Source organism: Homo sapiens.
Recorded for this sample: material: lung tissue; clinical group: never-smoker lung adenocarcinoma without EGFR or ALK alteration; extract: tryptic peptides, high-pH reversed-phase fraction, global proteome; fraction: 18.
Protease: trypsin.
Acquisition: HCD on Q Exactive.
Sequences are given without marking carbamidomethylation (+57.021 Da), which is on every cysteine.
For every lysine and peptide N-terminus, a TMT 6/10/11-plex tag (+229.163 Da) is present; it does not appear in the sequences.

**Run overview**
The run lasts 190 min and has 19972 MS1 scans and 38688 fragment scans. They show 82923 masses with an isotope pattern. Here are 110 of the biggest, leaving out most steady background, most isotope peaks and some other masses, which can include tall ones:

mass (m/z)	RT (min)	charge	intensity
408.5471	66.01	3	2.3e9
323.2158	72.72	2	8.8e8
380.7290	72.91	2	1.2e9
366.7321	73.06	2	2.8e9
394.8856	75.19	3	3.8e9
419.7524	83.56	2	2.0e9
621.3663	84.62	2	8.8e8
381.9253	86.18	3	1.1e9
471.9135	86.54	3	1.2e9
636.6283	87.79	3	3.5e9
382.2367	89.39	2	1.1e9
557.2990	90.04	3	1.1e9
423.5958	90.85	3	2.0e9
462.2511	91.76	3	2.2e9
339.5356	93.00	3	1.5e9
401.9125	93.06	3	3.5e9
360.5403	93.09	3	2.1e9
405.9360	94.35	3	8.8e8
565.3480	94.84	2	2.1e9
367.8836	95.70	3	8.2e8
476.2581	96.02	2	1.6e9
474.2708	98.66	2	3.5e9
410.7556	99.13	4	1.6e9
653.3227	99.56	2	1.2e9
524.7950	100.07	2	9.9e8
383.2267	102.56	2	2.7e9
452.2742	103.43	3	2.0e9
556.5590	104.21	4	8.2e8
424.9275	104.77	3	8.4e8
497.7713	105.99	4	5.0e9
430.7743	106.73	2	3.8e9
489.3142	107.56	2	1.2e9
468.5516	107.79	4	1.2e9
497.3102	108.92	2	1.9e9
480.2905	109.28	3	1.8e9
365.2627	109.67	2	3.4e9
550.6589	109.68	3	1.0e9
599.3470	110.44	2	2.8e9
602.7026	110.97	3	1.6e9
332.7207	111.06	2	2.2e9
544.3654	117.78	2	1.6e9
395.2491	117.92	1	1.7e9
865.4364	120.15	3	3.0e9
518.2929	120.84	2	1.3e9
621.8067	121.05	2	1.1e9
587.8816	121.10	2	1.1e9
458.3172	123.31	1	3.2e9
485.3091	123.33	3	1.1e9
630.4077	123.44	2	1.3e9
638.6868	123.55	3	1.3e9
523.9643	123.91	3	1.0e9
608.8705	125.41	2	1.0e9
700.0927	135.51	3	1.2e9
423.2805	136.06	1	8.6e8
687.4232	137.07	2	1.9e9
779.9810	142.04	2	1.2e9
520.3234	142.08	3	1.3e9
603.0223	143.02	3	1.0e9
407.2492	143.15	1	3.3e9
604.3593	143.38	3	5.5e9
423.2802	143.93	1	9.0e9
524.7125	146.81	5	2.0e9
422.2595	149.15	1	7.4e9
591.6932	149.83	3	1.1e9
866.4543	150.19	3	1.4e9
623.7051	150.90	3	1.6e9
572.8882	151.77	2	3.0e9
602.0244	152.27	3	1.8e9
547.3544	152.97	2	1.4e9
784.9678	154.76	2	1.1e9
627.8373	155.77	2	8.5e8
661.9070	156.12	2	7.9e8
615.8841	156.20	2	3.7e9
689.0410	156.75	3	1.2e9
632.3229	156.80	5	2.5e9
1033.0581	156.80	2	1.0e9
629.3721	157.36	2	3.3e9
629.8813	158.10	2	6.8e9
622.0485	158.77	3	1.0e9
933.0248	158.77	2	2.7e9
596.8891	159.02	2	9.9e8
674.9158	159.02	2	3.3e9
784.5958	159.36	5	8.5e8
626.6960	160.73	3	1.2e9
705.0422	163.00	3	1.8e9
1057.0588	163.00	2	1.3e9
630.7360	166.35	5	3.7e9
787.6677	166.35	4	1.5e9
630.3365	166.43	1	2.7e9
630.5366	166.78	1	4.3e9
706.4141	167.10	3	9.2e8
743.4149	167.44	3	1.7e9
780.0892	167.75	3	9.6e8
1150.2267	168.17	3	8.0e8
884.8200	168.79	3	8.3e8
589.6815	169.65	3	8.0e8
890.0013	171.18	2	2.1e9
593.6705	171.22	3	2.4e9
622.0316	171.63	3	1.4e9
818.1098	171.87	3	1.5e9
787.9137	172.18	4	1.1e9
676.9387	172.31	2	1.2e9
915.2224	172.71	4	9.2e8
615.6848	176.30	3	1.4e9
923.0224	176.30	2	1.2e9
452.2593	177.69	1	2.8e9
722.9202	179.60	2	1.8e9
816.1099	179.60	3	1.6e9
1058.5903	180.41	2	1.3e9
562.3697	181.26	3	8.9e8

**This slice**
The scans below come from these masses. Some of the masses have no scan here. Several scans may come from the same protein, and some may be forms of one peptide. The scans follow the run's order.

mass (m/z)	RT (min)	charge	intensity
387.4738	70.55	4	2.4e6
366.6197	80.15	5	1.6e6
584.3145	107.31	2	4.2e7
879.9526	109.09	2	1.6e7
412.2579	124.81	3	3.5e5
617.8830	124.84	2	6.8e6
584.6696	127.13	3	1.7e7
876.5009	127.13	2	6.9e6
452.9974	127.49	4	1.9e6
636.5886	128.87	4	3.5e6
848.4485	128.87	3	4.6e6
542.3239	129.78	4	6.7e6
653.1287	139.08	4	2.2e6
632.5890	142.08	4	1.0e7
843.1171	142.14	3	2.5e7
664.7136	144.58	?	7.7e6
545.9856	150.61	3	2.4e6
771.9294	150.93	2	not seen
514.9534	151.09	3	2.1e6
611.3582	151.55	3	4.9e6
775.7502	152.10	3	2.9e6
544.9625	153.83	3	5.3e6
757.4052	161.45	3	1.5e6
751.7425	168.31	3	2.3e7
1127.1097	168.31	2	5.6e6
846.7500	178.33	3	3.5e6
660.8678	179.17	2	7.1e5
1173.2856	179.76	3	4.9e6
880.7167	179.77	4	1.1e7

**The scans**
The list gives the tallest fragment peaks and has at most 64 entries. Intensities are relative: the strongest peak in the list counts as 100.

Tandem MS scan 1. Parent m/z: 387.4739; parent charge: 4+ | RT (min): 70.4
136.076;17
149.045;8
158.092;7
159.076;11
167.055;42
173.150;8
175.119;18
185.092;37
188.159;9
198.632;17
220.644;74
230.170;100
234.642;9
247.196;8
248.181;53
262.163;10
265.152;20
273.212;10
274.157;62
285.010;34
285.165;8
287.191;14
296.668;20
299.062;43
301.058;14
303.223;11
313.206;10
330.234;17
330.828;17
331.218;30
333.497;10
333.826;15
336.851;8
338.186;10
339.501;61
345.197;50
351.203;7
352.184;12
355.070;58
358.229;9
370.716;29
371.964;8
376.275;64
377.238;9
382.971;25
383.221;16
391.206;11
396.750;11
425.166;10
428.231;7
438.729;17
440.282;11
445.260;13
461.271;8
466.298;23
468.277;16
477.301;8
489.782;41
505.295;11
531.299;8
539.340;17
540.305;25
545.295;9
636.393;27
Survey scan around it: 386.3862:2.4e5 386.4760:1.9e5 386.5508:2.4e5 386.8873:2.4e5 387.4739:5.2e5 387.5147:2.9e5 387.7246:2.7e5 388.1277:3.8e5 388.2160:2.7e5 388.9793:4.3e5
Sequence: THTGERPYK (confidence 99%)
Source protein: Zinc finger protein 768 (ZNF768, Q9H5H4) (or a close relative)
Ion assignments: y1 at 376.275 | y2 at 539.340 | y3 at 636.393 | y4++ at 396.750 | y5++ at 461.271 | y6++ at 489.782 | y7++ at 540.305 | b1 at 331.218 | b2 at 468.277 | b2++ at 234.642 | b3++ at 285.165 | b7+++ at 336.851 | b8+++ at 391.206 | y7-H2O++ at 531.299 | a1 at 303.223 | a2 at 440.282 | precursor-H2O++++ at 382.971 | precursor-NH3++++ at 383.221 | immonium Y at 136.076 | tag ion at 230.170

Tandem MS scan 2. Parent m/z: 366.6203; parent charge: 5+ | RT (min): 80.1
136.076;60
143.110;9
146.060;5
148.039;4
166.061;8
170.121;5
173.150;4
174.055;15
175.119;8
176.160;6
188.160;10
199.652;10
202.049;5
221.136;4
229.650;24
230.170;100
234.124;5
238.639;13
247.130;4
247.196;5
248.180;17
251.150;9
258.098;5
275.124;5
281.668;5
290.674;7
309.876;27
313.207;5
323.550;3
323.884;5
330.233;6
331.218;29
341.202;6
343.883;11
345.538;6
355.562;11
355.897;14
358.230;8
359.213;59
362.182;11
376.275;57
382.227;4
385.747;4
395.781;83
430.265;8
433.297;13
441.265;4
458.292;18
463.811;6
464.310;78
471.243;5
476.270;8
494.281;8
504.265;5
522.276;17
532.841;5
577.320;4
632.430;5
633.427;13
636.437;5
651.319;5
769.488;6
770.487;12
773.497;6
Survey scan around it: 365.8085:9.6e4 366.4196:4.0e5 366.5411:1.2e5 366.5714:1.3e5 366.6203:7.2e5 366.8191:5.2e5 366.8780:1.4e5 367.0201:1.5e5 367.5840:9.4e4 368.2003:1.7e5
Sequence: EYEIHHGKK as its M+1 isotope (confidence 99%)
Source protein: DnaJ homolog subfamily C member 10 (DNAJC10, Q8IXB1)
Ion assignments: y1 at 376.275 | y3++ at 395.781 | y4++ at 464.310 | y4+++ at 309.876 | y5++ at 532.841 | y5+++ at 355.562 | b1 at 359.213 | b2 at 522.276 | b3 at 651.319 | b2-H2O at 504.265 | a1 at 331.218 | a2 at 494.281 | internal HH-CO at 247.130 | internal IH at 251.150 | internal HH at 275.124 | immonium Y at 136.076 | tag ion at 230.170 | y5+++ isotope at 355.897

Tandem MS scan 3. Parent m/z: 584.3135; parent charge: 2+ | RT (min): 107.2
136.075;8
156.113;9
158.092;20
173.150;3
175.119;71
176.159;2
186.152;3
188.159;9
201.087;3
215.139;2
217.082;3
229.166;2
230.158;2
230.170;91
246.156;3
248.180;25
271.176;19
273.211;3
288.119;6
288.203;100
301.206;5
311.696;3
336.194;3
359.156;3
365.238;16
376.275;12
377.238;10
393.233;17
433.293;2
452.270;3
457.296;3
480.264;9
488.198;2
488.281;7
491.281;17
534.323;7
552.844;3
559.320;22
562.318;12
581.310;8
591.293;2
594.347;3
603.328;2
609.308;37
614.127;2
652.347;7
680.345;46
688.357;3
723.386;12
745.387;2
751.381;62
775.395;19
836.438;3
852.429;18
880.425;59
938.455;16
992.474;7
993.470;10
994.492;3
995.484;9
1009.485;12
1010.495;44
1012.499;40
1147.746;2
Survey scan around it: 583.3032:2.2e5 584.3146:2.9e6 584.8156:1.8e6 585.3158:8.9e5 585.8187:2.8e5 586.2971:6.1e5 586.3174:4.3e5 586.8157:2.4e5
Sequence: YSEAAELR (confidence 99%)
Source protein: PALM2-AKAP2 fusion protein (PALM2AKAP2, Q9Y2D5)
Ion assignments: y1 at 175.119 | y2 at 288.203 | y4 at 488.281 | y5 at 559.320 | y6 at 688.357 | y7 at 775.395 | b1 at 393.233 | b2 at 480.264 | b3 at 609.308 | b4 at 680.345 | b5 at 751.381 | b6 at 880.425 | y1-NH3 at 158.092 | y2-NH3 at 271.176 | b3-H2O at 591.293 | a1 at 365.238 | a2 at 452.270 | a3 at 581.310 | a4 at 652.347 | a5 at 723.386 | a6 at 852.429 | internal EA at 201.087 | internal SE at 217.082 | internal SEA at 288.119 | internal SEAA at 359.156 | immonium Y at 136.075 | tag ion at 230.170

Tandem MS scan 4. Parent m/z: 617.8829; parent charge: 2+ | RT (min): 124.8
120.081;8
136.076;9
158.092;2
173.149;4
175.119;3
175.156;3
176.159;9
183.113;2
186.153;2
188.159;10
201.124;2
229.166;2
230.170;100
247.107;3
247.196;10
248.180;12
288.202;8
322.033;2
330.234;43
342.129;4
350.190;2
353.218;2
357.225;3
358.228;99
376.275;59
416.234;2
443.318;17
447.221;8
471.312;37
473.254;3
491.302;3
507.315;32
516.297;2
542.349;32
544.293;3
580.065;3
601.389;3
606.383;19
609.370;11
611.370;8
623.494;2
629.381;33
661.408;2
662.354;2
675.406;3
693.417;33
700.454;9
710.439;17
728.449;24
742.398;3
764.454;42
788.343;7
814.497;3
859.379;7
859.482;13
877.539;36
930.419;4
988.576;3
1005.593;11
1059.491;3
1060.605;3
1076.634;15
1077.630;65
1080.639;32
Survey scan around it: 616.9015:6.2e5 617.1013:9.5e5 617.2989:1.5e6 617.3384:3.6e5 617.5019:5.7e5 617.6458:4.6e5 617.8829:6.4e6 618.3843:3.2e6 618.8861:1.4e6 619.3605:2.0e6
Sequence: QIASVMK (confidence 99%)
Source protein: Aspartate aminotransferase, cytoplasmic (GOT1, P17174)
Ion assignments: y1 at 376.275 | y2 at 507.315 | y3 at 606.383 | y4 at 693.417 | y5 at 764.454 | y6 at 877.539 | b1 at 358.228 | b2 at 471.312 | b3 at 542.349 | b4 at 629.381 | b5 at 728.449 | b6 at 859.482 | y4-H2O at 675.406 | b4-H2O at 611.370 | b5-H2O at 710.439 | a1 at 330.234 | a2 at 443.318 | a4 at 601.389 | a5 at 700.454 | precursor-NH3++ at 609.370 | tag ion at 230.170

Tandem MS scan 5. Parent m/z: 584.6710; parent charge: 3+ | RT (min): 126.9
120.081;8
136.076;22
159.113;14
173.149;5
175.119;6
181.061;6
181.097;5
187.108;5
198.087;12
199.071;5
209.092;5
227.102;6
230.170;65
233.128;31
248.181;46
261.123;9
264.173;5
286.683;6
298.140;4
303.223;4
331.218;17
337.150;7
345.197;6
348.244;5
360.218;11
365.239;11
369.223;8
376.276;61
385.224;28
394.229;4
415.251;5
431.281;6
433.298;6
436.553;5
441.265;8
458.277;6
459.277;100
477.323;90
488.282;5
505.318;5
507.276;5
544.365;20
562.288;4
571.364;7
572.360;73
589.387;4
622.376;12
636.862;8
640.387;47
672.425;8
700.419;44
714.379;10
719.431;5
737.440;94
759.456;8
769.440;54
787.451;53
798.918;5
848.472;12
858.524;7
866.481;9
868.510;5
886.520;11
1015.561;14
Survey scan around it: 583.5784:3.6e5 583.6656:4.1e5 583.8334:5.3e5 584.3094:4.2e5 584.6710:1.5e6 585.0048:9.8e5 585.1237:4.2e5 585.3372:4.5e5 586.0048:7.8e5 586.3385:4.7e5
Sequence: TQIQSVEPYTK (confidence 99%)
Source protein: Signal transducer and activator of transcription 3 (STAT3, P40763)
Ion assignments: y1 at 376.276 | y2 at 477.323 | y3 at 640.387 | y4 at 737.440 | y4++ at 369.223 | y5 at 866.481 | b1 at 331.218 | b2 at 459.277 | b3 at 572.360 | b4 at 700.419 | b5 at 787.451 | b6 at 886.520 | b7 at 1015.561 | y3-H2O at 622.376 | y4-H2O at 719.431 | y4-H2O++ at 360.218 | y5-H2O at 848.472 | b2-H2O at 441.265 | b5-H2O at 769.440 | b6-H2O at 868.510 | a1 at 303.223 | a2 at 431.281 | a3 at 544.365 | a4 at 672.425 | a5 at 759.456 | a6 at 858.524 | internal SV-CO at 159.113 | internal SV at 187.108 | internal EP-H2O at 209.092 | internal EP at 227.102 | internal PY-CO at 233.128 | internal PY at 261.123 | immonium Y at 136.076 | tag ion at 230.170

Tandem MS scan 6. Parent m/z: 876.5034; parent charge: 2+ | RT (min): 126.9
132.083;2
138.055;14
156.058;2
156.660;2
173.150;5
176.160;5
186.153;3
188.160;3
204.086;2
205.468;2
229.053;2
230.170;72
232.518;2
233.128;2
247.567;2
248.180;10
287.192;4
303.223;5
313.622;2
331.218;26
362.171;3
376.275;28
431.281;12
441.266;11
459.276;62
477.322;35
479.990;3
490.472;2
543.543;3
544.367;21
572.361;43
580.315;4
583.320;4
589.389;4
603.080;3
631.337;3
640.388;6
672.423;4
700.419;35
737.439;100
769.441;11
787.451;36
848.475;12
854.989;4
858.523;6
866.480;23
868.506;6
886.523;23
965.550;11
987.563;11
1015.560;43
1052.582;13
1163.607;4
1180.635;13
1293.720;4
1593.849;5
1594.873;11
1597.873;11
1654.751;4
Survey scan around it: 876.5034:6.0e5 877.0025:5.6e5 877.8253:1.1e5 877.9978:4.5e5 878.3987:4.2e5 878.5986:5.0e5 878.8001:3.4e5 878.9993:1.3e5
The same neutral mass as scan 5, in a different charge state and at about the same time. The peaks in common include that scan's b5, b6, b7, y1, y2, y3, y4 and y5.
Sequence: TQIQSVEPYTK (confidence 99%)
Source protein: Signal transducer and activator of transcription 3 (STAT3, P40763)
Ion assignments: y1 at 376.275 | y2 at 477.322 | y3 at 640.388 | y4 at 737.439 | y5 at 866.480 | y6 at 965.550 | y7 at 1052.582 | y8 at 1180.635 | y9 at 1293.720 | b1 at 331.218 | b2 at 459.276 | b3 at 572.361 | b4 at 700.419 | b5 at 787.451 | b6 at 886.523 | b7 at 1015.560 | y5-H2O at 848.475 | y8-NH3 at 1163.607 | b2-H2O at 441.266 | b5-H2O at 769.441 | b6-H2O at 868.506 | a1 at 303.223 | a2 at 431.281 | a3 at 544.367 | a4 at 672.423 | a6 at 858.523 | a7 at 987.563 | internal PYT at 362.171 | tag ion at 230.170

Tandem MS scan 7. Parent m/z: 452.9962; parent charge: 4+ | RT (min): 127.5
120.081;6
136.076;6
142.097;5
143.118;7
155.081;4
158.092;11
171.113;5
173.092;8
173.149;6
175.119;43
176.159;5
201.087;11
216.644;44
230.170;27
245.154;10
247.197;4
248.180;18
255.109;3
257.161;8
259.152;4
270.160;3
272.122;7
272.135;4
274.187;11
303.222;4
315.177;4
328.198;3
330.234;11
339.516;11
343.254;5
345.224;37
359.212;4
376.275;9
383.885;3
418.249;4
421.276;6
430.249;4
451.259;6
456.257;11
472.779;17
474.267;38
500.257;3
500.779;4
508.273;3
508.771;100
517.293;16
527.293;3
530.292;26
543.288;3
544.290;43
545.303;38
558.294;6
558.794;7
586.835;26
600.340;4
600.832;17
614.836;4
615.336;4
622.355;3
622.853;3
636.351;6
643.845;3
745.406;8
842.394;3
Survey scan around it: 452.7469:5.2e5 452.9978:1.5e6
Sequence: M(ox)FGIDRDAIAQ(deam)AVR (confidence 90%)
Source protein: Transketolase (TKT, P29401)
Ion assignments: y1 at 175.119 | y2 at 274.187 | y3 at 345.224 | y4 at 474.267 | y5 at 545.303 | y9++ at 500.779 | y10++ at 558.294 | y11++ at 614.836 | y1-NH3 at 158.092 | y2-NH3 at 257.161 | y3-NH3 at 328.198 | y4-H2O at 456.257 | b3-CH4SO at 517.293 | b5-CH4SO at 745.406 | internal AQ(deam)A at 272.122 | immonium F at 120.081 | tag ion at 230.170 | y10++ isotope at 558.794 | y11++ isotope at 615.336

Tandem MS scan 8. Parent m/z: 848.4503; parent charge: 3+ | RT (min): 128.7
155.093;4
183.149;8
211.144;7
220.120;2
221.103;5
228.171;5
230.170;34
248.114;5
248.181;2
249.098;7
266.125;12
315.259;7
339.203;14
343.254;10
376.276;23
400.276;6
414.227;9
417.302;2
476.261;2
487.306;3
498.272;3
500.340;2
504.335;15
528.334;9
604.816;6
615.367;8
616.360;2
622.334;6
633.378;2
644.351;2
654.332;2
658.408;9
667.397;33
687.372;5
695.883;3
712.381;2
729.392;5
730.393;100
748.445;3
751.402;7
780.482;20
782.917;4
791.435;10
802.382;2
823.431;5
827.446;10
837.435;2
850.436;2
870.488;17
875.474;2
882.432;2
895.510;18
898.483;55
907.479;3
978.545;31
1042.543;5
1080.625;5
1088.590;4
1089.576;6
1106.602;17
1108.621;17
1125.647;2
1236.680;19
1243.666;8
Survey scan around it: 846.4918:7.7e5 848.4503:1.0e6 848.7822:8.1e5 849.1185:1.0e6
Sequence: LGQSDPAPLQHQM(ox)DIYQK (confidence 99%)
Source protein: Transketolase (TKT, P29401)
Ion assignments: y1 at 376.276 | y2 at 504.335 | y3 at 667.397 | y4 at 780.482 | y5 at 895.510 | y6 at 1042.543 | y8++ at 654.332 | y11++ at 823.431 | y13++ at 907.479 | b1 at 343.254 | b2 at 400.276 | b3 at 528.334 | b4 at 615.367 | b5 at 730.393 | b6 at 827.446 | b7 at 898.483 | b9 at 1108.621 | b10 at 1236.680 | b11++ at 687.372 | b12++ at 751.402 | b14++ at 882.432 | y2-NH3 at 487.306 | y6-CH4SO at 978.545 | y7-CH4SO at 1106.602 | y8-CH4SO at 1243.666 | y8-CH4SO++ at 622.334 | y11-CH4SO++ at 791.435 | y12-NH3++ at 850.436 | y13-CH4SO++ at 875.474 | b5-H2O at 712.381 | a1 at 315.259 | a3 at 500.340 | a7 at 870.488 | a9 at 1080.625 | internal PL-CO at 183.149 | internal PL at 211.144 | internal QH at 266.125 | internal PLQ at 339.203 | internal PLQH at 476.261 | internal PAPLQH at 644.351 | tag ion at 230.170

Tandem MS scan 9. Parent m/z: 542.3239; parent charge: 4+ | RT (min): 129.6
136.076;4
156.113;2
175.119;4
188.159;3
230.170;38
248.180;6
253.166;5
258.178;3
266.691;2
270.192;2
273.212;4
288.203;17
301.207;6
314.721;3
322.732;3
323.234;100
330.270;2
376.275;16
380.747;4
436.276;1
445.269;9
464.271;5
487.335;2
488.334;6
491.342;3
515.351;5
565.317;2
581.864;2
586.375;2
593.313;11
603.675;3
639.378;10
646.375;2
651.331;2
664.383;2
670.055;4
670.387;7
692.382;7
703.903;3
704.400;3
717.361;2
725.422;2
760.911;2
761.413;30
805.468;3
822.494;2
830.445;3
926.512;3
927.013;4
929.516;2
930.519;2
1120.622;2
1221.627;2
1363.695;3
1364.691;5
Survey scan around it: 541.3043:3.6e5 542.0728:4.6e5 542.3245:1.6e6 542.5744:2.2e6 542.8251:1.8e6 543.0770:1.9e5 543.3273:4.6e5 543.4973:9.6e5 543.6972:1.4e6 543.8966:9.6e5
Sequence: AYEVLKDEDLRK (confidence 99%)
Source protein: DnaJ homolog subfamily C member 10 (DNAJC10, Q8IXB1)
Ion assignments: y1 at 376.275 | y2++ at 266.691 | y3++ at 323.234 | y4++ at 380.747 | y5++ at 445.269 | b1 at 301.207 | b2 at 464.271 | b3 at 593.313 | b4 at 692.382 | b5 at 805.468 | b6++ at 581.864 | b7++ at 639.378 | b8++ at 703.903 | b9++ at 761.413 | y2-NH3 at 515.351 | y2-NH3++ at 258.178 | y3-NH3++ at 314.721 | a1 at 273.212 | a2 at 436.276 | a3 at 565.317 | a4 at 664.383 | internal LR at 270.192 | internal LKD at 586.375 | internal KDED at 717.361 | immonium Y at 136.076 | tag ion at 230.170 | b8++ isotope at 704.400

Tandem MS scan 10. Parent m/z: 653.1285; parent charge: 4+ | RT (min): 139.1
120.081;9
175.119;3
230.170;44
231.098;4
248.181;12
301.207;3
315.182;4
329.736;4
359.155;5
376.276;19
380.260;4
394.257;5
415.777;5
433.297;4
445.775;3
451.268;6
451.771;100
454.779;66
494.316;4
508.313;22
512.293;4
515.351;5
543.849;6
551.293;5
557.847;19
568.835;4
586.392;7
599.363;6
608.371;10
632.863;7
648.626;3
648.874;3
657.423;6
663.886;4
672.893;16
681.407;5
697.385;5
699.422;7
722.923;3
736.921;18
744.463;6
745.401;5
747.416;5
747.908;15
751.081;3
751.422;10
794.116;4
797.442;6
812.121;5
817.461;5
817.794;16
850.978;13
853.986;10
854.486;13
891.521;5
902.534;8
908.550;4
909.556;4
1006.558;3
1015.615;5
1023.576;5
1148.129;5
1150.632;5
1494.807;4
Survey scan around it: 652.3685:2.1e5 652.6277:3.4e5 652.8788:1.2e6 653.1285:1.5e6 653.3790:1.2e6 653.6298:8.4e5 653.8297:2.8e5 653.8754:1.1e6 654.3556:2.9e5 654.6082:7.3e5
Sequence: AKEDIVTEQIDFSAARK as its M+1 isotope (confidence 99%)
Source protein: PALM2-AKAP2 fusion protein (PALM2AKAP2, Q9Y2D5)
Ion assignments: y1 at 376.276 | y6 at 908.550 | y6++ at 454.779 | y7 at 1023.576 | y7++ at 512.293 | y8++ at 568.835 | y9++ at 632.863 | y10++ at 697.385 | y11 at 1494.807 | y11++ at 747.908 | y12++ at 797.442 | y13++ at 853.986 | b1 at 301.207 | b2++ at 329.736 | b3++ at 394.257 | b4 at 902.534 | b4++ at 451.771 | b5 at 1015.615 | b5++ at 508.313 | b6++ at 557.847 | b7++ at 608.371 | b8++ at 672.893 | b9++ at 736.921 | b11++ at 850.978 | y2-NH3 at 515.351 | y3-NH3 at 586.392 | y4-NH3 at 657.423 | y5-NH3 at 744.463 | y6-NH3 at 891.521 | y6-H2O++ at 445.775 | y7-NH3 at 1006.558 | b7-H2O++ at 599.363 | b8-H2O++ at 663.886 | precursor-NH3++++ at 648.626 | internal TE at 231.098 | internal TEQ at 359.155 | immonium F at 120.081 | tag ion at 230.170 | precursor-NH3++++ isotope at 648.874 | y13++ isotope at 854.486 | y6 isotope at 909.556

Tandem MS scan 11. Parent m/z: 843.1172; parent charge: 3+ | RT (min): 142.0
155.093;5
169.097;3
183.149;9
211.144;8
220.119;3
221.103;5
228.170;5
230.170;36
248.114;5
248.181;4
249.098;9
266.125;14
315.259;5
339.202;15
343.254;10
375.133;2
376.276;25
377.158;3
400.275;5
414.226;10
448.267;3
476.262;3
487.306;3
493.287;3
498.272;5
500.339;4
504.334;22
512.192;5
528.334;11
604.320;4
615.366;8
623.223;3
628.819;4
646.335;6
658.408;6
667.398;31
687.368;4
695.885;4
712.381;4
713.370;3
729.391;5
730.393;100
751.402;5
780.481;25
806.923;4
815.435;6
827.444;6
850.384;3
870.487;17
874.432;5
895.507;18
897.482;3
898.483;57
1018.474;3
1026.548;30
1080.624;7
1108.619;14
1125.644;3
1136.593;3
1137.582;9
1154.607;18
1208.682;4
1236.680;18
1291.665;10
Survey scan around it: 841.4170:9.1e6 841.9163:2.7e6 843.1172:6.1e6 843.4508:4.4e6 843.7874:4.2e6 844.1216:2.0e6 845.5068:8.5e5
Against scan 8, this peptide measures about 16.00 Da lighter. Recurring here: that scan's b10, b11++, b12++, y1, y2, y3, y4 and y5. Shifted by that mass, divided by the ion's charge: that scan's b14++ to 874.432, y6 to 1026.548, y8++ to 646.335, y11++ to 815.435.
Sequence: LGQSDPAPLQHQMDIYQK (confidence 99%)
Source protein: Transketolase (TKT, P29401)
Ion assignments: y1 at 376.276 | y2 at 504.334 | y3 at 667.398 | y4 at 780.481 | y5 at 895.507 | y6 at 1026.548 | y7 at 1154.607 | y8 at 1291.665 | y8++ at 646.335 | y11++ at 815.435 | b1 at 343.254 | b2 at 400.275 | b3 at 528.334 | b4 at 615.366 | b5 at 730.393 | b6 at 827.444 | b7 at 898.483 | b9 at 1108.619 | b10 at 1236.680 | b11++ at 687.368 | b12++ at 751.402 | b14++ at 874.432 | y2-NH3 at 487.306 | y7-H2O at 1136.593 | y7-NH3 at 1137.582 | y11-NH3++ at 806.923 | b5-H2O at 712.381 | b5-NH3 at 713.370 | a1 at 315.259 | a3 at 500.339 | a7 at 870.487 | a9 at 1080.624 | a10 at 1208.682 | internal PA at 169.097 | internal PL-CO at 183.149 | internal PL at 211.144 | internal QH at 266.125 | internal PLQ at 339.202 | internal QMD at 375.133 | internal PLQH at 476.262 | internal HQMD at 512.192 | internal PLQHQ at 604.320 | tag ion at 230.170

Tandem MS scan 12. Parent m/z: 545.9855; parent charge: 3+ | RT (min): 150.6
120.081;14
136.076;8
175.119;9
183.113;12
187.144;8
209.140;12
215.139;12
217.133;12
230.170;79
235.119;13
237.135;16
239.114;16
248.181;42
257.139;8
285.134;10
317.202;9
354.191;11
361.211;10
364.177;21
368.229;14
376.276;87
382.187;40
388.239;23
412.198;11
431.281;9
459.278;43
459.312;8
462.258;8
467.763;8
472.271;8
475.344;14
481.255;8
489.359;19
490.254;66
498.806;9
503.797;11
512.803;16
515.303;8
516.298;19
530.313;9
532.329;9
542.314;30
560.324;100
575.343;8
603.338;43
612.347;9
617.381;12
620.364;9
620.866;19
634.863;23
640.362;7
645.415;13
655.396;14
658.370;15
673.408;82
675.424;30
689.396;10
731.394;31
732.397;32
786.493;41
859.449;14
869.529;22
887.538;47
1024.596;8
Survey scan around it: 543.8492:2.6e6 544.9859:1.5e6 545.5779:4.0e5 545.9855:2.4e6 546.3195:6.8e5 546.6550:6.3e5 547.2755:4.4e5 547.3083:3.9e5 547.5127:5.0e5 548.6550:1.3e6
Sequence: SAATLITHPFHVI (confidence 99%)
Source protein: Mitochondrial carrier homolog 2 (MTCH2, Q9Y6C9)
Ion assignments: y3 at 368.229 | y5 at 612.347 | b1 at 317.202 | b2 at 388.239 | b3 at 459.278 | b4 at 560.324 | b5 at 673.408 | b6 at 786.493 | b7 at 887.538 | b8 at 1024.596 | b8++ at 512.803 | b10++ at 634.863 | b4-H2O at 542.314 | b5-H2O at 655.396 | b7-H2O at 869.529 | b8-H2O++ at 503.797 | a3 at 431.281 | a4 at 532.329 | a5 at 645.415 | internal HPF at 382.187 | internal PFHV at 481.255 | immonium F at 120.081 | tag ion at 230.170

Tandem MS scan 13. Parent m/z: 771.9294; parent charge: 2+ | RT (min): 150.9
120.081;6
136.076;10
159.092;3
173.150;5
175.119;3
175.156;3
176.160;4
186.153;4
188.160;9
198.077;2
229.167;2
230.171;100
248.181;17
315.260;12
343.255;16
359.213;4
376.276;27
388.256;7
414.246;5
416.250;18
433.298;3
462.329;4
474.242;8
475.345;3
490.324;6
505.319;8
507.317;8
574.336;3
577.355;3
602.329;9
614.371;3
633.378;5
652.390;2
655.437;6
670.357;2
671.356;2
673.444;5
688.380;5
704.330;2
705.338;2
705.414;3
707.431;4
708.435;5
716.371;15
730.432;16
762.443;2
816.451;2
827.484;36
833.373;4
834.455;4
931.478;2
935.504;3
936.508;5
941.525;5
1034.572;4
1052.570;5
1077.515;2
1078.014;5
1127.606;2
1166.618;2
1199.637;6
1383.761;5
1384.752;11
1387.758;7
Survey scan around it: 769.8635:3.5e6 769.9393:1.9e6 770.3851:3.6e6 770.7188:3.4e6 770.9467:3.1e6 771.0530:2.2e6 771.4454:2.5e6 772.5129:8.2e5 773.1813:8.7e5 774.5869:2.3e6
Sequence: WWNPPQEK (confidence 99%)
Source protein: PALM2-AKAP2 fusion protein (PALM2AKAP2, Q9Y2D5)
Ion assignments: y1 at 376.276 | y2 at 505.319 | y3 at 633.378 | y4 at 730.432 | y5 at 827.484 | y5++ at 414.246 | y6 at 941.525 | y7 at 1127.606 | b1 at 416.250 | b2 at 602.329 | b3 at 716.371 | a1 at 388.256 | a2 at 574.336 | a3 at 688.380 | immonium W at 159.092 | tag ion at 230.171

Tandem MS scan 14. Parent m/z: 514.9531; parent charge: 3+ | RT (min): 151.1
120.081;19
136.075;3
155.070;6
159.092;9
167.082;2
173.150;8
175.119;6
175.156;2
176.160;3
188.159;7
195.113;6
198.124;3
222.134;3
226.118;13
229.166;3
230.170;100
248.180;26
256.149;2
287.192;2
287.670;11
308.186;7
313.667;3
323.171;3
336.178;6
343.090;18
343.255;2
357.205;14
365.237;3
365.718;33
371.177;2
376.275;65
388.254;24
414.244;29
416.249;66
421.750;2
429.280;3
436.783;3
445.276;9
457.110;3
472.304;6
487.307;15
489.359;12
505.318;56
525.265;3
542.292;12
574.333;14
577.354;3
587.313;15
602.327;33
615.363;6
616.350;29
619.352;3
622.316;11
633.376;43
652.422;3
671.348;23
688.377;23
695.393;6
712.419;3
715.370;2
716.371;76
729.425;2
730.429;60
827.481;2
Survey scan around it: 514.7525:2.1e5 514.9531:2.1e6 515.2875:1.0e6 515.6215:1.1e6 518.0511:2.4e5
Same neutral mass as scan 13, at another charge and at about the same time. Recurring here: scan 13's b2, b3, y1, y2, y3, y4, y5 and y5++.
Sequence: WWNPPQEK (confidence 99%)
Source protein: PALM2-AKAP2 fusion protein (PALM2AKAP2, Q9Y2D5)
Ion assignments: y1 at 376.275 | y2 at 505.318 | y3 at 633.376 | y4 at 730.429 | y4++ at 365.718 | y5 at 827.481 | y5++ at 414.244 | b1 at 416.249 | b2 at 602.327 | b3 at 716.371 | y2-H2O at 487.307 | y3-H2O at 615.363 | y3-NH3 at 616.350 | y3-H2O++ at 308.186 | y4-H2O at 712.419 | y4-NH3++ at 357.205 | a1 at 388.254 | a2 at 574.333 | a3 at 688.377 | internal PP at 195.113 | internal PQ-CO at 198.124 | internal PQ at 226.118 | internal PPQ at 323.171 | immonium W at 159.092 | tag ion at 230.170

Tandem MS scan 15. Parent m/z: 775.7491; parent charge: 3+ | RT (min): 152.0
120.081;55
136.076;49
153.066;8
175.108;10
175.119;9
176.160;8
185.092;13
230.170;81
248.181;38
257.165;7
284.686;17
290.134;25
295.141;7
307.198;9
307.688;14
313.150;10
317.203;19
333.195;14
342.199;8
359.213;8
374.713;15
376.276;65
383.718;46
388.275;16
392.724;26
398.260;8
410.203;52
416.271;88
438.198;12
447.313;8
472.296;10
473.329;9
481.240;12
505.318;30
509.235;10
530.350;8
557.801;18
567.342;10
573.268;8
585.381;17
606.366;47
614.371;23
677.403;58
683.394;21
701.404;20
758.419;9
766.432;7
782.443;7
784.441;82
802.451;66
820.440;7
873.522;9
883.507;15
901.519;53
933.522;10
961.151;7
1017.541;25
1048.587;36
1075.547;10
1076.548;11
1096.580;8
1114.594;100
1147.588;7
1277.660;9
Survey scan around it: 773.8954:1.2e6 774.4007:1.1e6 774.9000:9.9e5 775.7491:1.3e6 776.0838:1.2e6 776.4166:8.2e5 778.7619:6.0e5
Sequence: SVPTSTVFYPSD(-h2o)GVATEK (confidence 50%) or SVPTSTVFYPS(-h2o)DGVATEK (confidence 35%)
Too few site-determining ions to place the modification firmly.
Source protein: Transketolase (TKT, P29401)
Ion assignments for the first candidate: y1 at 376.276 | y2 at 505.318 | y3 at 606.366 | y4 at 677.403 | y8 at 1017.541 | y9 at 1114.594 | y9++ at 557.801 | y10 at 1277.660 | b1 at 317.203 | b2 at 416.271 | b4 at 614.371 | b5 at 701.404 | b6 at 802.451 | b7 at 901.519 | b8 at 1048.587 | y9-H2O at 1096.580 | b2-H2O at 398.260 | b5-H2O at 683.394 | b6-H2O at 784.441 | b7-H2O at 883.507 | a2 at 388.275 | a7 at 873.522 | internal PS at 185.092 | internal TST at 290.134 | internal PSD(-h2o)GV at 438.198 | internal PSD(-h2o)GVA at 509.235 | immonium F at 120.081 | immonium Y at 136.076 | tag ion at 230.170

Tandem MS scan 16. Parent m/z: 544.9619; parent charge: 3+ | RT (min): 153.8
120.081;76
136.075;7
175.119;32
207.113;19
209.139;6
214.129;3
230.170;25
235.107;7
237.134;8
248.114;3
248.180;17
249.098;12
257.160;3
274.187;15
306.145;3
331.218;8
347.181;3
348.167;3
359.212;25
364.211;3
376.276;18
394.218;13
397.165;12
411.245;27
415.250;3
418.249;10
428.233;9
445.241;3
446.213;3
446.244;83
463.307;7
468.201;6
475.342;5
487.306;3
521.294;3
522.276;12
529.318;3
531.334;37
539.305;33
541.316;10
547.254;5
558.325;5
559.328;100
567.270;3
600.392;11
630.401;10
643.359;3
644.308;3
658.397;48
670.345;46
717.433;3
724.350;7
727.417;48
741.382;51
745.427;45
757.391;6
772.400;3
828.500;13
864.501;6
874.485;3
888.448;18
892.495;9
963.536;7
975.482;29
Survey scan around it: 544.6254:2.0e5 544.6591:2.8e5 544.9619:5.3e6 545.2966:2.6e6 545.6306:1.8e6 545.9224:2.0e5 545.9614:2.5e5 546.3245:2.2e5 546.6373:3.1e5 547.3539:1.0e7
Sequence: ESLVSFAMQHVR (confidence 99%)
Source protein: DnaJ homolog subfamily C member 10 (DNAJC10, Q8IXB1)
Ion assignments: y1 at 175.119 | y2 at 274.187 | y3 at 411.245 | y4 at 539.305 | y5 at 670.345 | y6 at 741.382 | y7 at 888.448 | y8 at 975.482 | b1 at 359.212 | b2 at 446.244 | b3 at 559.328 | b4 at 658.397 | b5 at 745.427 | b6 at 892.495 | b7 at 963.536 | y2-NH3 at 257.160 | y3-NH3 at 394.218 | y4-H2O at 521.294 | y4-NH3 at 522.276 | y6-NH3 at 724.350 | b2-H2O at 428.233 | b3-H2O at 541.316 | b5-H2O at 727.417 | b6-H2O at 874.485 | a1 at 331.218 | a2 at 418.249 | a3 at 531.334 | a4 at 630.401 | a5 at 717.433 | a6 at 864.501 | internal SF-CO at 207.113 | internal HV-CO at 209.139 | internal SF at 235.107 | internal HV at 237.134 | internal SFA at 306.145 | internal MQH at 397.165 | internal AMQH at 468.201 | immonium F at 120.081 | tag ion at 230.170

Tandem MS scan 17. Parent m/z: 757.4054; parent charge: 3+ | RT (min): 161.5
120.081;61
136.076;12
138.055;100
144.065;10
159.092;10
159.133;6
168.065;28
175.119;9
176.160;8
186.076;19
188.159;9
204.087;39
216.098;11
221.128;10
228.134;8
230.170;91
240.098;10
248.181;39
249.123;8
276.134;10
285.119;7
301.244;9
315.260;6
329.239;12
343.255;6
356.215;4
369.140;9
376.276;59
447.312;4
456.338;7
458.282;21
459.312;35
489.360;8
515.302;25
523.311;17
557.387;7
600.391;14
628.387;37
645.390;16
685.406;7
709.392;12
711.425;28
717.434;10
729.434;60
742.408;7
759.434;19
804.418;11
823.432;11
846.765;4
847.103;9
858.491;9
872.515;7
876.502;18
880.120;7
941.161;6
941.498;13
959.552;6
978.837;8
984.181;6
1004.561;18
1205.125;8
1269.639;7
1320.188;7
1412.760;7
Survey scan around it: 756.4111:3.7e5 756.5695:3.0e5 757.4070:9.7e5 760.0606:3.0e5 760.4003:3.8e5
Sequence: VEGLTFQQNSLNWM(ox)K as its M+1 isotope (confidence 90%) or VEGLTFQQN(deam)SLNWM(ox)K (confidence 5%)
A deamidated peptide is hard to tell from a heavier isotope of the unmodified one.
Source protein: Angiotensinogen (AGT, P01019)
Ion assignments for the first candidate: y1 at 376.276 | y2 at 523.311 | y3 at 709.392 | y4 at 823.432 | b1 at 329.239 | b2 at 458.282 | b3 at 515.302 | b4 at 628.387 | b5 at 729.434 | b6 at 876.502 | b7 at 1004.561 | y2-CH4SO at 459.312 | y3-CH4SO at 645.390 | y4-CH4SO at 759.434 | y5-CH4SO at 872.515 | y6-CH4SO at 959.552 | b5-H2O at 711.425 | b6-H2O at 858.491 | a1 at 301.244 | a4 at 600.391 | immonium F at 120.081 | immonium W at 159.092 | tag ion at 230.170

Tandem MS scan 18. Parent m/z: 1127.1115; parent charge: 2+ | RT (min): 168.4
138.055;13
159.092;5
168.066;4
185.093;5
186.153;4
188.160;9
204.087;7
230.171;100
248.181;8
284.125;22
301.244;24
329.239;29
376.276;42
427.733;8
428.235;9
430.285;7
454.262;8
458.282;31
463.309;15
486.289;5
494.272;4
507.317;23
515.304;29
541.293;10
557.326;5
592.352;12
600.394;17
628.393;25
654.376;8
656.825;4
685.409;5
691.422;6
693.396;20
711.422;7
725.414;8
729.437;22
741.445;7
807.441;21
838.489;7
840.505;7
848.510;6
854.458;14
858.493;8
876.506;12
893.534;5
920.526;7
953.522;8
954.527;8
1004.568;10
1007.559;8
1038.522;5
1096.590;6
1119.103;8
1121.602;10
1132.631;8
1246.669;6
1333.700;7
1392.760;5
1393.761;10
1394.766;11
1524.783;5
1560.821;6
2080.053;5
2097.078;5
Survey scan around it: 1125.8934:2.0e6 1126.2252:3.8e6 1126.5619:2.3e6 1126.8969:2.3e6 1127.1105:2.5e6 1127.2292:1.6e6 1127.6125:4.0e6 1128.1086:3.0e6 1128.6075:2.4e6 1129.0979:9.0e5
Sequence: VEGLTFQQNSLNWMK (confidence 99%)
Source protein: Angiotensinogen (AGT, P01019)
Ion assignments: y1 at 376.276 | y2 at 507.317 | y3 at 693.396 | y4 at 807.441 | y5 at 920.526 | y6 at 1007.559 | y7 at 1121.602 | y10 at 1524.783 | b1 at 329.239 | b2 at 458.282 | b3 at 515.304 | b4 at 628.393 | b5 at 729.437 | b6 at 876.506 | b7 at 1004.568 | b8 at 1132.631 | b9 at 1246.669 | b10 at 1333.700 | b12 at 1560.821 | b5-H2O at 711.422 | b6-H2O at 858.493 | a1 at 301.244 | a2 at 430.285 | a4 at 600.394 | a6 at 848.510 | immonium W at 159.092 | tag ion at 230.171
Probably co-isolated: GAQAAIVVYDITNTDTFAR/2 at m/z 1128.10, with b3 at 486.289 | y4 at 494.272 | b4 at 557.326 | b6 at 741.445 | y9 at 1038.522

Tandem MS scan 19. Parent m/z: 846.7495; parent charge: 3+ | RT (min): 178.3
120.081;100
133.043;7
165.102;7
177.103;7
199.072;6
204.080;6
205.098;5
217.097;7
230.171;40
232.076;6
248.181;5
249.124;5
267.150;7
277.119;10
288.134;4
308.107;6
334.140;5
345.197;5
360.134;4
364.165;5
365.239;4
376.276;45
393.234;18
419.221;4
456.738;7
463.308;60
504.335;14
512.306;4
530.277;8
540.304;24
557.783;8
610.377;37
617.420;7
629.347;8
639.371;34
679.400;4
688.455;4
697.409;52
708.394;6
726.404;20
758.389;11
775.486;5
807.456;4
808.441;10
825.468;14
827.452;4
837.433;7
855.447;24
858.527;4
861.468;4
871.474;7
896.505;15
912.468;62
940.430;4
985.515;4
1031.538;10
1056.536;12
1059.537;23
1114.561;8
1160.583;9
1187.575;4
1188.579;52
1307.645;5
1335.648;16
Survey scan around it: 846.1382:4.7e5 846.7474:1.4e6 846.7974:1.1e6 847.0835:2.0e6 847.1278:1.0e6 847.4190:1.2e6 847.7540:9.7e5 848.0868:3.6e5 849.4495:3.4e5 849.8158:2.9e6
Sequence: YFVSEGFEFFCAQSFSK (confidence 99%)
Source protein: Aspartate aminotransferase, cytoplasmic (GOT1, P17174)
Ion assignments: y1 at 376.276 | y2 at 463.308 | y3 at 610.377 | y4 at 697.409 | y5 at 825.468 | y6 at 896.505 | y7 at 1056.536 | b1 at 393.234 | b2 at 540.304 | b3 at 639.371 | b4 at 726.404 | b5 at 855.447 | b6 at 912.468 | b7 at 1059.537 | b8 at 1188.579 | b9 at 1335.648 | y4-H2O at 679.400 | y5-H2O at 807.456 | y5-NH3 at 808.441 | b4-H2O at 708.394 | b5-H2O at 837.433 | a1 at 365.239 | a2 at 512.306 | a5 at 827.452 | a7 at 1031.538 | a8 at 1160.583 | a9 at 1307.645 | internal GF-CO at 177.103 | internal CA-CO at 204.080 | internal GF at 205.098 | internal CA at 232.076 | internal FE-CO at 249.124 | internal FE at 277.119 | internal FC at 308.107 | internal EGF at 334.140 | internal CAQ at 360.134 | immonium F at 120.081 | immonium C(cam) at 133.043 | tag ion at 230.171

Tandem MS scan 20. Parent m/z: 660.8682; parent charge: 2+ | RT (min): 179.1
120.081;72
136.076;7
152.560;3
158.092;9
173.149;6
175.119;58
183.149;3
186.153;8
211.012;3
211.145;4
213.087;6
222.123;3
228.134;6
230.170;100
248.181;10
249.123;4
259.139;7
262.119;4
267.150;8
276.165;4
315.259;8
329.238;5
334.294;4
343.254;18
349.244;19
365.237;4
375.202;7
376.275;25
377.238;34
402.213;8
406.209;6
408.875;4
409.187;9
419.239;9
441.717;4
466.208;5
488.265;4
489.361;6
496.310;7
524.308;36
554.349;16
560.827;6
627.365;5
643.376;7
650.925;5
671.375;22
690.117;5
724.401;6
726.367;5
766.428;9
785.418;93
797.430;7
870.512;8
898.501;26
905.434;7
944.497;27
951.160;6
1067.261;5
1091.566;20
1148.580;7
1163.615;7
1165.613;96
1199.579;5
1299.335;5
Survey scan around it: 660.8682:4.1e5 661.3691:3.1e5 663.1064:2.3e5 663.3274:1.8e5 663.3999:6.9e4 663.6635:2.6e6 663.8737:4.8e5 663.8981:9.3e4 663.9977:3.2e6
Sequence: FFFNIFTR (confidence 99%)
Source protein: Tissue factor pathway inhibitor (TFPI, P10646)
Ion assignments: y1 at 175.119 | y2 at 276.165 | y6 at 797.430 | y7 at 944.497 | b1 at 377.238 | b2 at 524.308 | b3 at 671.375 | b4 at 785.418 | b5 at 898.501 | y1-NH3 at 158.092 | y2-NH3 at 259.139 | y3-NH3 at 406.209 | a1 at 349.244 | a2 at 496.310 | a3 at 643.376 | a5 at 870.512 | internal NI at 228.134 | internal FT at 249.123 | internal FN at 262.119 | internal FNI at 375.202 | internal FFN at 409.187 | immonium F at 120.081 | tag ion at 230.170

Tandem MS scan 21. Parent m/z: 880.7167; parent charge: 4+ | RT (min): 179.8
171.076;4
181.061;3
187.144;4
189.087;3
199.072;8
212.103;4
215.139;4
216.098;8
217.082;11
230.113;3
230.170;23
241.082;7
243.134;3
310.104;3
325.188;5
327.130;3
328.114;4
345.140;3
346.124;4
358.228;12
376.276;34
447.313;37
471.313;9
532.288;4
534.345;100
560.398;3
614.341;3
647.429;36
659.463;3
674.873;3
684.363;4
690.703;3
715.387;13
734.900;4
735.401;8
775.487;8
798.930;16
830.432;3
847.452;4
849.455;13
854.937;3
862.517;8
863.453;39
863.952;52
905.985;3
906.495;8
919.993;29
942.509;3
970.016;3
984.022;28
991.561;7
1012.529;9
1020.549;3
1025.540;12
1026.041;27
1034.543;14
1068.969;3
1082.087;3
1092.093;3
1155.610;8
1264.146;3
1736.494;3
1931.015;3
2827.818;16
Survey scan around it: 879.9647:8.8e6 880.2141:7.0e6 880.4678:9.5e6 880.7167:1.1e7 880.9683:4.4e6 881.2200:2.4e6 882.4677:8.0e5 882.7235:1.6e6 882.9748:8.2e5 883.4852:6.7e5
Sequence: QLEDNIQRLEQEIQTLESEESQISAK as its M+3 isotope (confidence 99%)
Source protein: PALM2-AKAP2 fusion protein (PALM2AKAP2, Q9Y2D5)
Ion assignments: y1 at 376.276 | y2 at 447.313 | y3 at 534.345 | y4 at 647.429 | y5 at 775.487 | y6 at 862.517 | y7 at 991.561 | b1 at 358.228 | b2 at 471.313 | b4 at 715.387 | b6 at 942.509 | b10++ at 734.900 | b11++ at 798.930 | b12++ at 863.453 | b13++ at 919.993 | b14++ at 984.022 | b15++ at 1034.543 | b17++ at 1155.610 | b12-NH3++ at 854.937 | b15-H2O++ at 1025.540 | b15-NH3++ at 1026.041 | b16-H2O++ at 1082.087 | internal TL-CO at 187.144 | internal ES-CO at 189.087 | internal ES-H2O at 199.072 | internal QT-H2O at 212.103 | internal TL at 215.139 | internal SQ at 216.098 | internal ES at 217.082 | internal QT at 230.113 | internal LE at 243.134 | internal ESQ-H2O at 327.130 | internal ESE-H2O at 328.114 | internal ESQ at 345.140 | internal ESE at 346.124 | tag ion at 230.170 | b10++ isotope at 735.401 | b12++ isotope at 863.952

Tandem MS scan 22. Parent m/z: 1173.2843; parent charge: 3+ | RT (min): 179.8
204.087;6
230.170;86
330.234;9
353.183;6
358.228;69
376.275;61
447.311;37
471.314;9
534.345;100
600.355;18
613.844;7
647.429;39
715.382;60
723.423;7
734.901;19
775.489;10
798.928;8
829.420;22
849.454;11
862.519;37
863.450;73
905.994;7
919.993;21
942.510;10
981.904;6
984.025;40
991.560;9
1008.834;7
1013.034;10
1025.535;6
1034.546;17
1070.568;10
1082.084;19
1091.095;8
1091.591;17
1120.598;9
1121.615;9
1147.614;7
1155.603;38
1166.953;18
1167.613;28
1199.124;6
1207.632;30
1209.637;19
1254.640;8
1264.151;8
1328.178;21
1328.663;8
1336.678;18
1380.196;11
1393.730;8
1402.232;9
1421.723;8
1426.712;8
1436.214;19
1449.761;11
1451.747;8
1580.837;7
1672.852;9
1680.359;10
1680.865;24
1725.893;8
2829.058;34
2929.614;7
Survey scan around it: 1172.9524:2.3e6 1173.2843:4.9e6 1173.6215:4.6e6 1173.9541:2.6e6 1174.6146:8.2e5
Sequence: QLEDNIQRLEQEIQTLESEESQISAK as its M+1 isotope (confidence 99%)
Source protein: PALM2-AKAP2 fusion protein (PALM2AKAP2, Q9Y2D5)
Ion assignments: y1 at 376.275 | y2 at 447.311 | y3 at 534.345 | y4 at 647.429 | y5 at 775.489 | y6 at 862.519 | y7 at 991.560 | y8 at 1120.598 | y9 at 1207.632 | y10 at 1336.678 | y11 at 1449.761 | b1 at 358.228 | b2 at 471.314 | b3 at 600.355 | b4 at 715.382 | b5 at 829.420 | b6 at 942.510 | b7 at 1070.568 | b8++ at 613.844 | b10++ at 734.901 | b11++ at 798.928 | b12 at 1725.893 | b12++ at 863.450 | b13++ at 919.993 | b14++ at 984.025 | b15++ at 1034.546 | b16++ at 1091.095 | b17++ at 1155.603 | b18++ at 1199.124 | b20++ at 1328.178 | b8-NH3 at 1209.637 | b15-H2O++ at 1025.535 | b16-H2O++ at 1082.084 | b19-H2O++ at 1254.640 | b22-H2O++ at 1426.712 | a1 at 330.234 | precursor-H2O+++ at 1166.953 | tag ion at 230.170 | b16++ isotope at 1091.591

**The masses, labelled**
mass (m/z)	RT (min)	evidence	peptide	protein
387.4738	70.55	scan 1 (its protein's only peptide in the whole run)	THTGERPYK	ZNF768 (or a close relative) (rests on one peptide)
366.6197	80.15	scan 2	EYEIHHGKK as its M+1 isotope	DNAJC10
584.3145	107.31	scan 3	YSEAAELR	PALM2AKAP2
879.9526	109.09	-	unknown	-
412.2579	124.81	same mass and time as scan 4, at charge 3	QIASVMK	GOT1
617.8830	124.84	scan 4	QIASVMK	GOT1
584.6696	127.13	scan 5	TQIQSVEPYTK	STAT3
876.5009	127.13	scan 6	TQIQSVEPYTK	STAT3
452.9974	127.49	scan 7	M(ox)FGIDRDAIAQ(deam)AVR	TKT
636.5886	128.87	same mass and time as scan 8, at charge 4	LGQSDPAPLQHQM(ox)DIYQK	TKT
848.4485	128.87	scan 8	LGQSDPAPLQHQM(ox)DIYQK	TKT
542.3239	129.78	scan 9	AYEVLKDEDLRK	DNAJC10
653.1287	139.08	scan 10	AKEDIVTEQIDFSAARK as its M+1 isotope	PALM2AKAP2
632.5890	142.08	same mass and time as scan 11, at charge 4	LGQSDPAPLQHQMDIYQK	TKT
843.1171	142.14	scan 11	LGQSDPAPLQHQMDIYQK	TKT
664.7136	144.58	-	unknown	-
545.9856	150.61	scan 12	SAATLITHPFHVI	MTCH2
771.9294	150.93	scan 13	WWNPPQEK	PALM2AKAP2
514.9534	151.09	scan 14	WWNPPQEK	PALM2AKAP2
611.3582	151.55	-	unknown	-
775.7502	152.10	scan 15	SVPTSTVFYPSD(-h2o)GVATEK (site uncertain)	TKT
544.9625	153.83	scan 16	ESLVSFAMQHVR	DNAJC10
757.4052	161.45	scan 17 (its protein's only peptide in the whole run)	VEGLTFQQNSLNWM(ox)K as its M+1 isotope	AGT (rests on one peptide)
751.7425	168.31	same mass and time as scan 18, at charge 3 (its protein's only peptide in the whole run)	VEGLTFQQNSLNWMK	AGT (rests on one peptide)
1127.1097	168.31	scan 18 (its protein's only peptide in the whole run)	VEGLTFQQNSLNWMK	AGT (rests on one peptide)
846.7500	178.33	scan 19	YFVSEGFEFFCAQSFSK	GOT1
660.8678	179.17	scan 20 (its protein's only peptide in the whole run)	FFFNIFTR	TFPI (rests on one peptide)
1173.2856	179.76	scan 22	QLEDNIQRLEQEIQTLESEESQISAK as its M+1 isotope	PALM2AKAP2
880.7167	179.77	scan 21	QLEDNIQRLEQEIQTLESEESQISAK as its M+3 isotope	PALM2AKAP2

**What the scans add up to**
- Scans 2, 9 and 16: 3 peptides of DnaJ homolog subfamily C member 10 (DNAJC10, Q8IXB1). These scans cover residues 83-94, 223-234 and 430-438 of its 793 residues.
- Scans 3, 10, 13, 14, 21 and 22: 4 peptides of PALM2-AKAP2 fusion protein (PALM2AKAP2, Q9Y2D5). These scans cover residues 79-104, 472-479, 543-559 and 915-922 of its 1103 residues.
- Scans 4 and 19: 2 peptides of Aspartate aminotransferase, cytoplasmic (GOT1, P17174). These scans cover residues 208-214 and 243-259 of its 413 residues.
- Scans 7, 8, 11 and 15: 3 peptides of Transketolase (TKT, P29401). These scans cover residues 187-204, 439-456 and 604-617 of its 623 residues.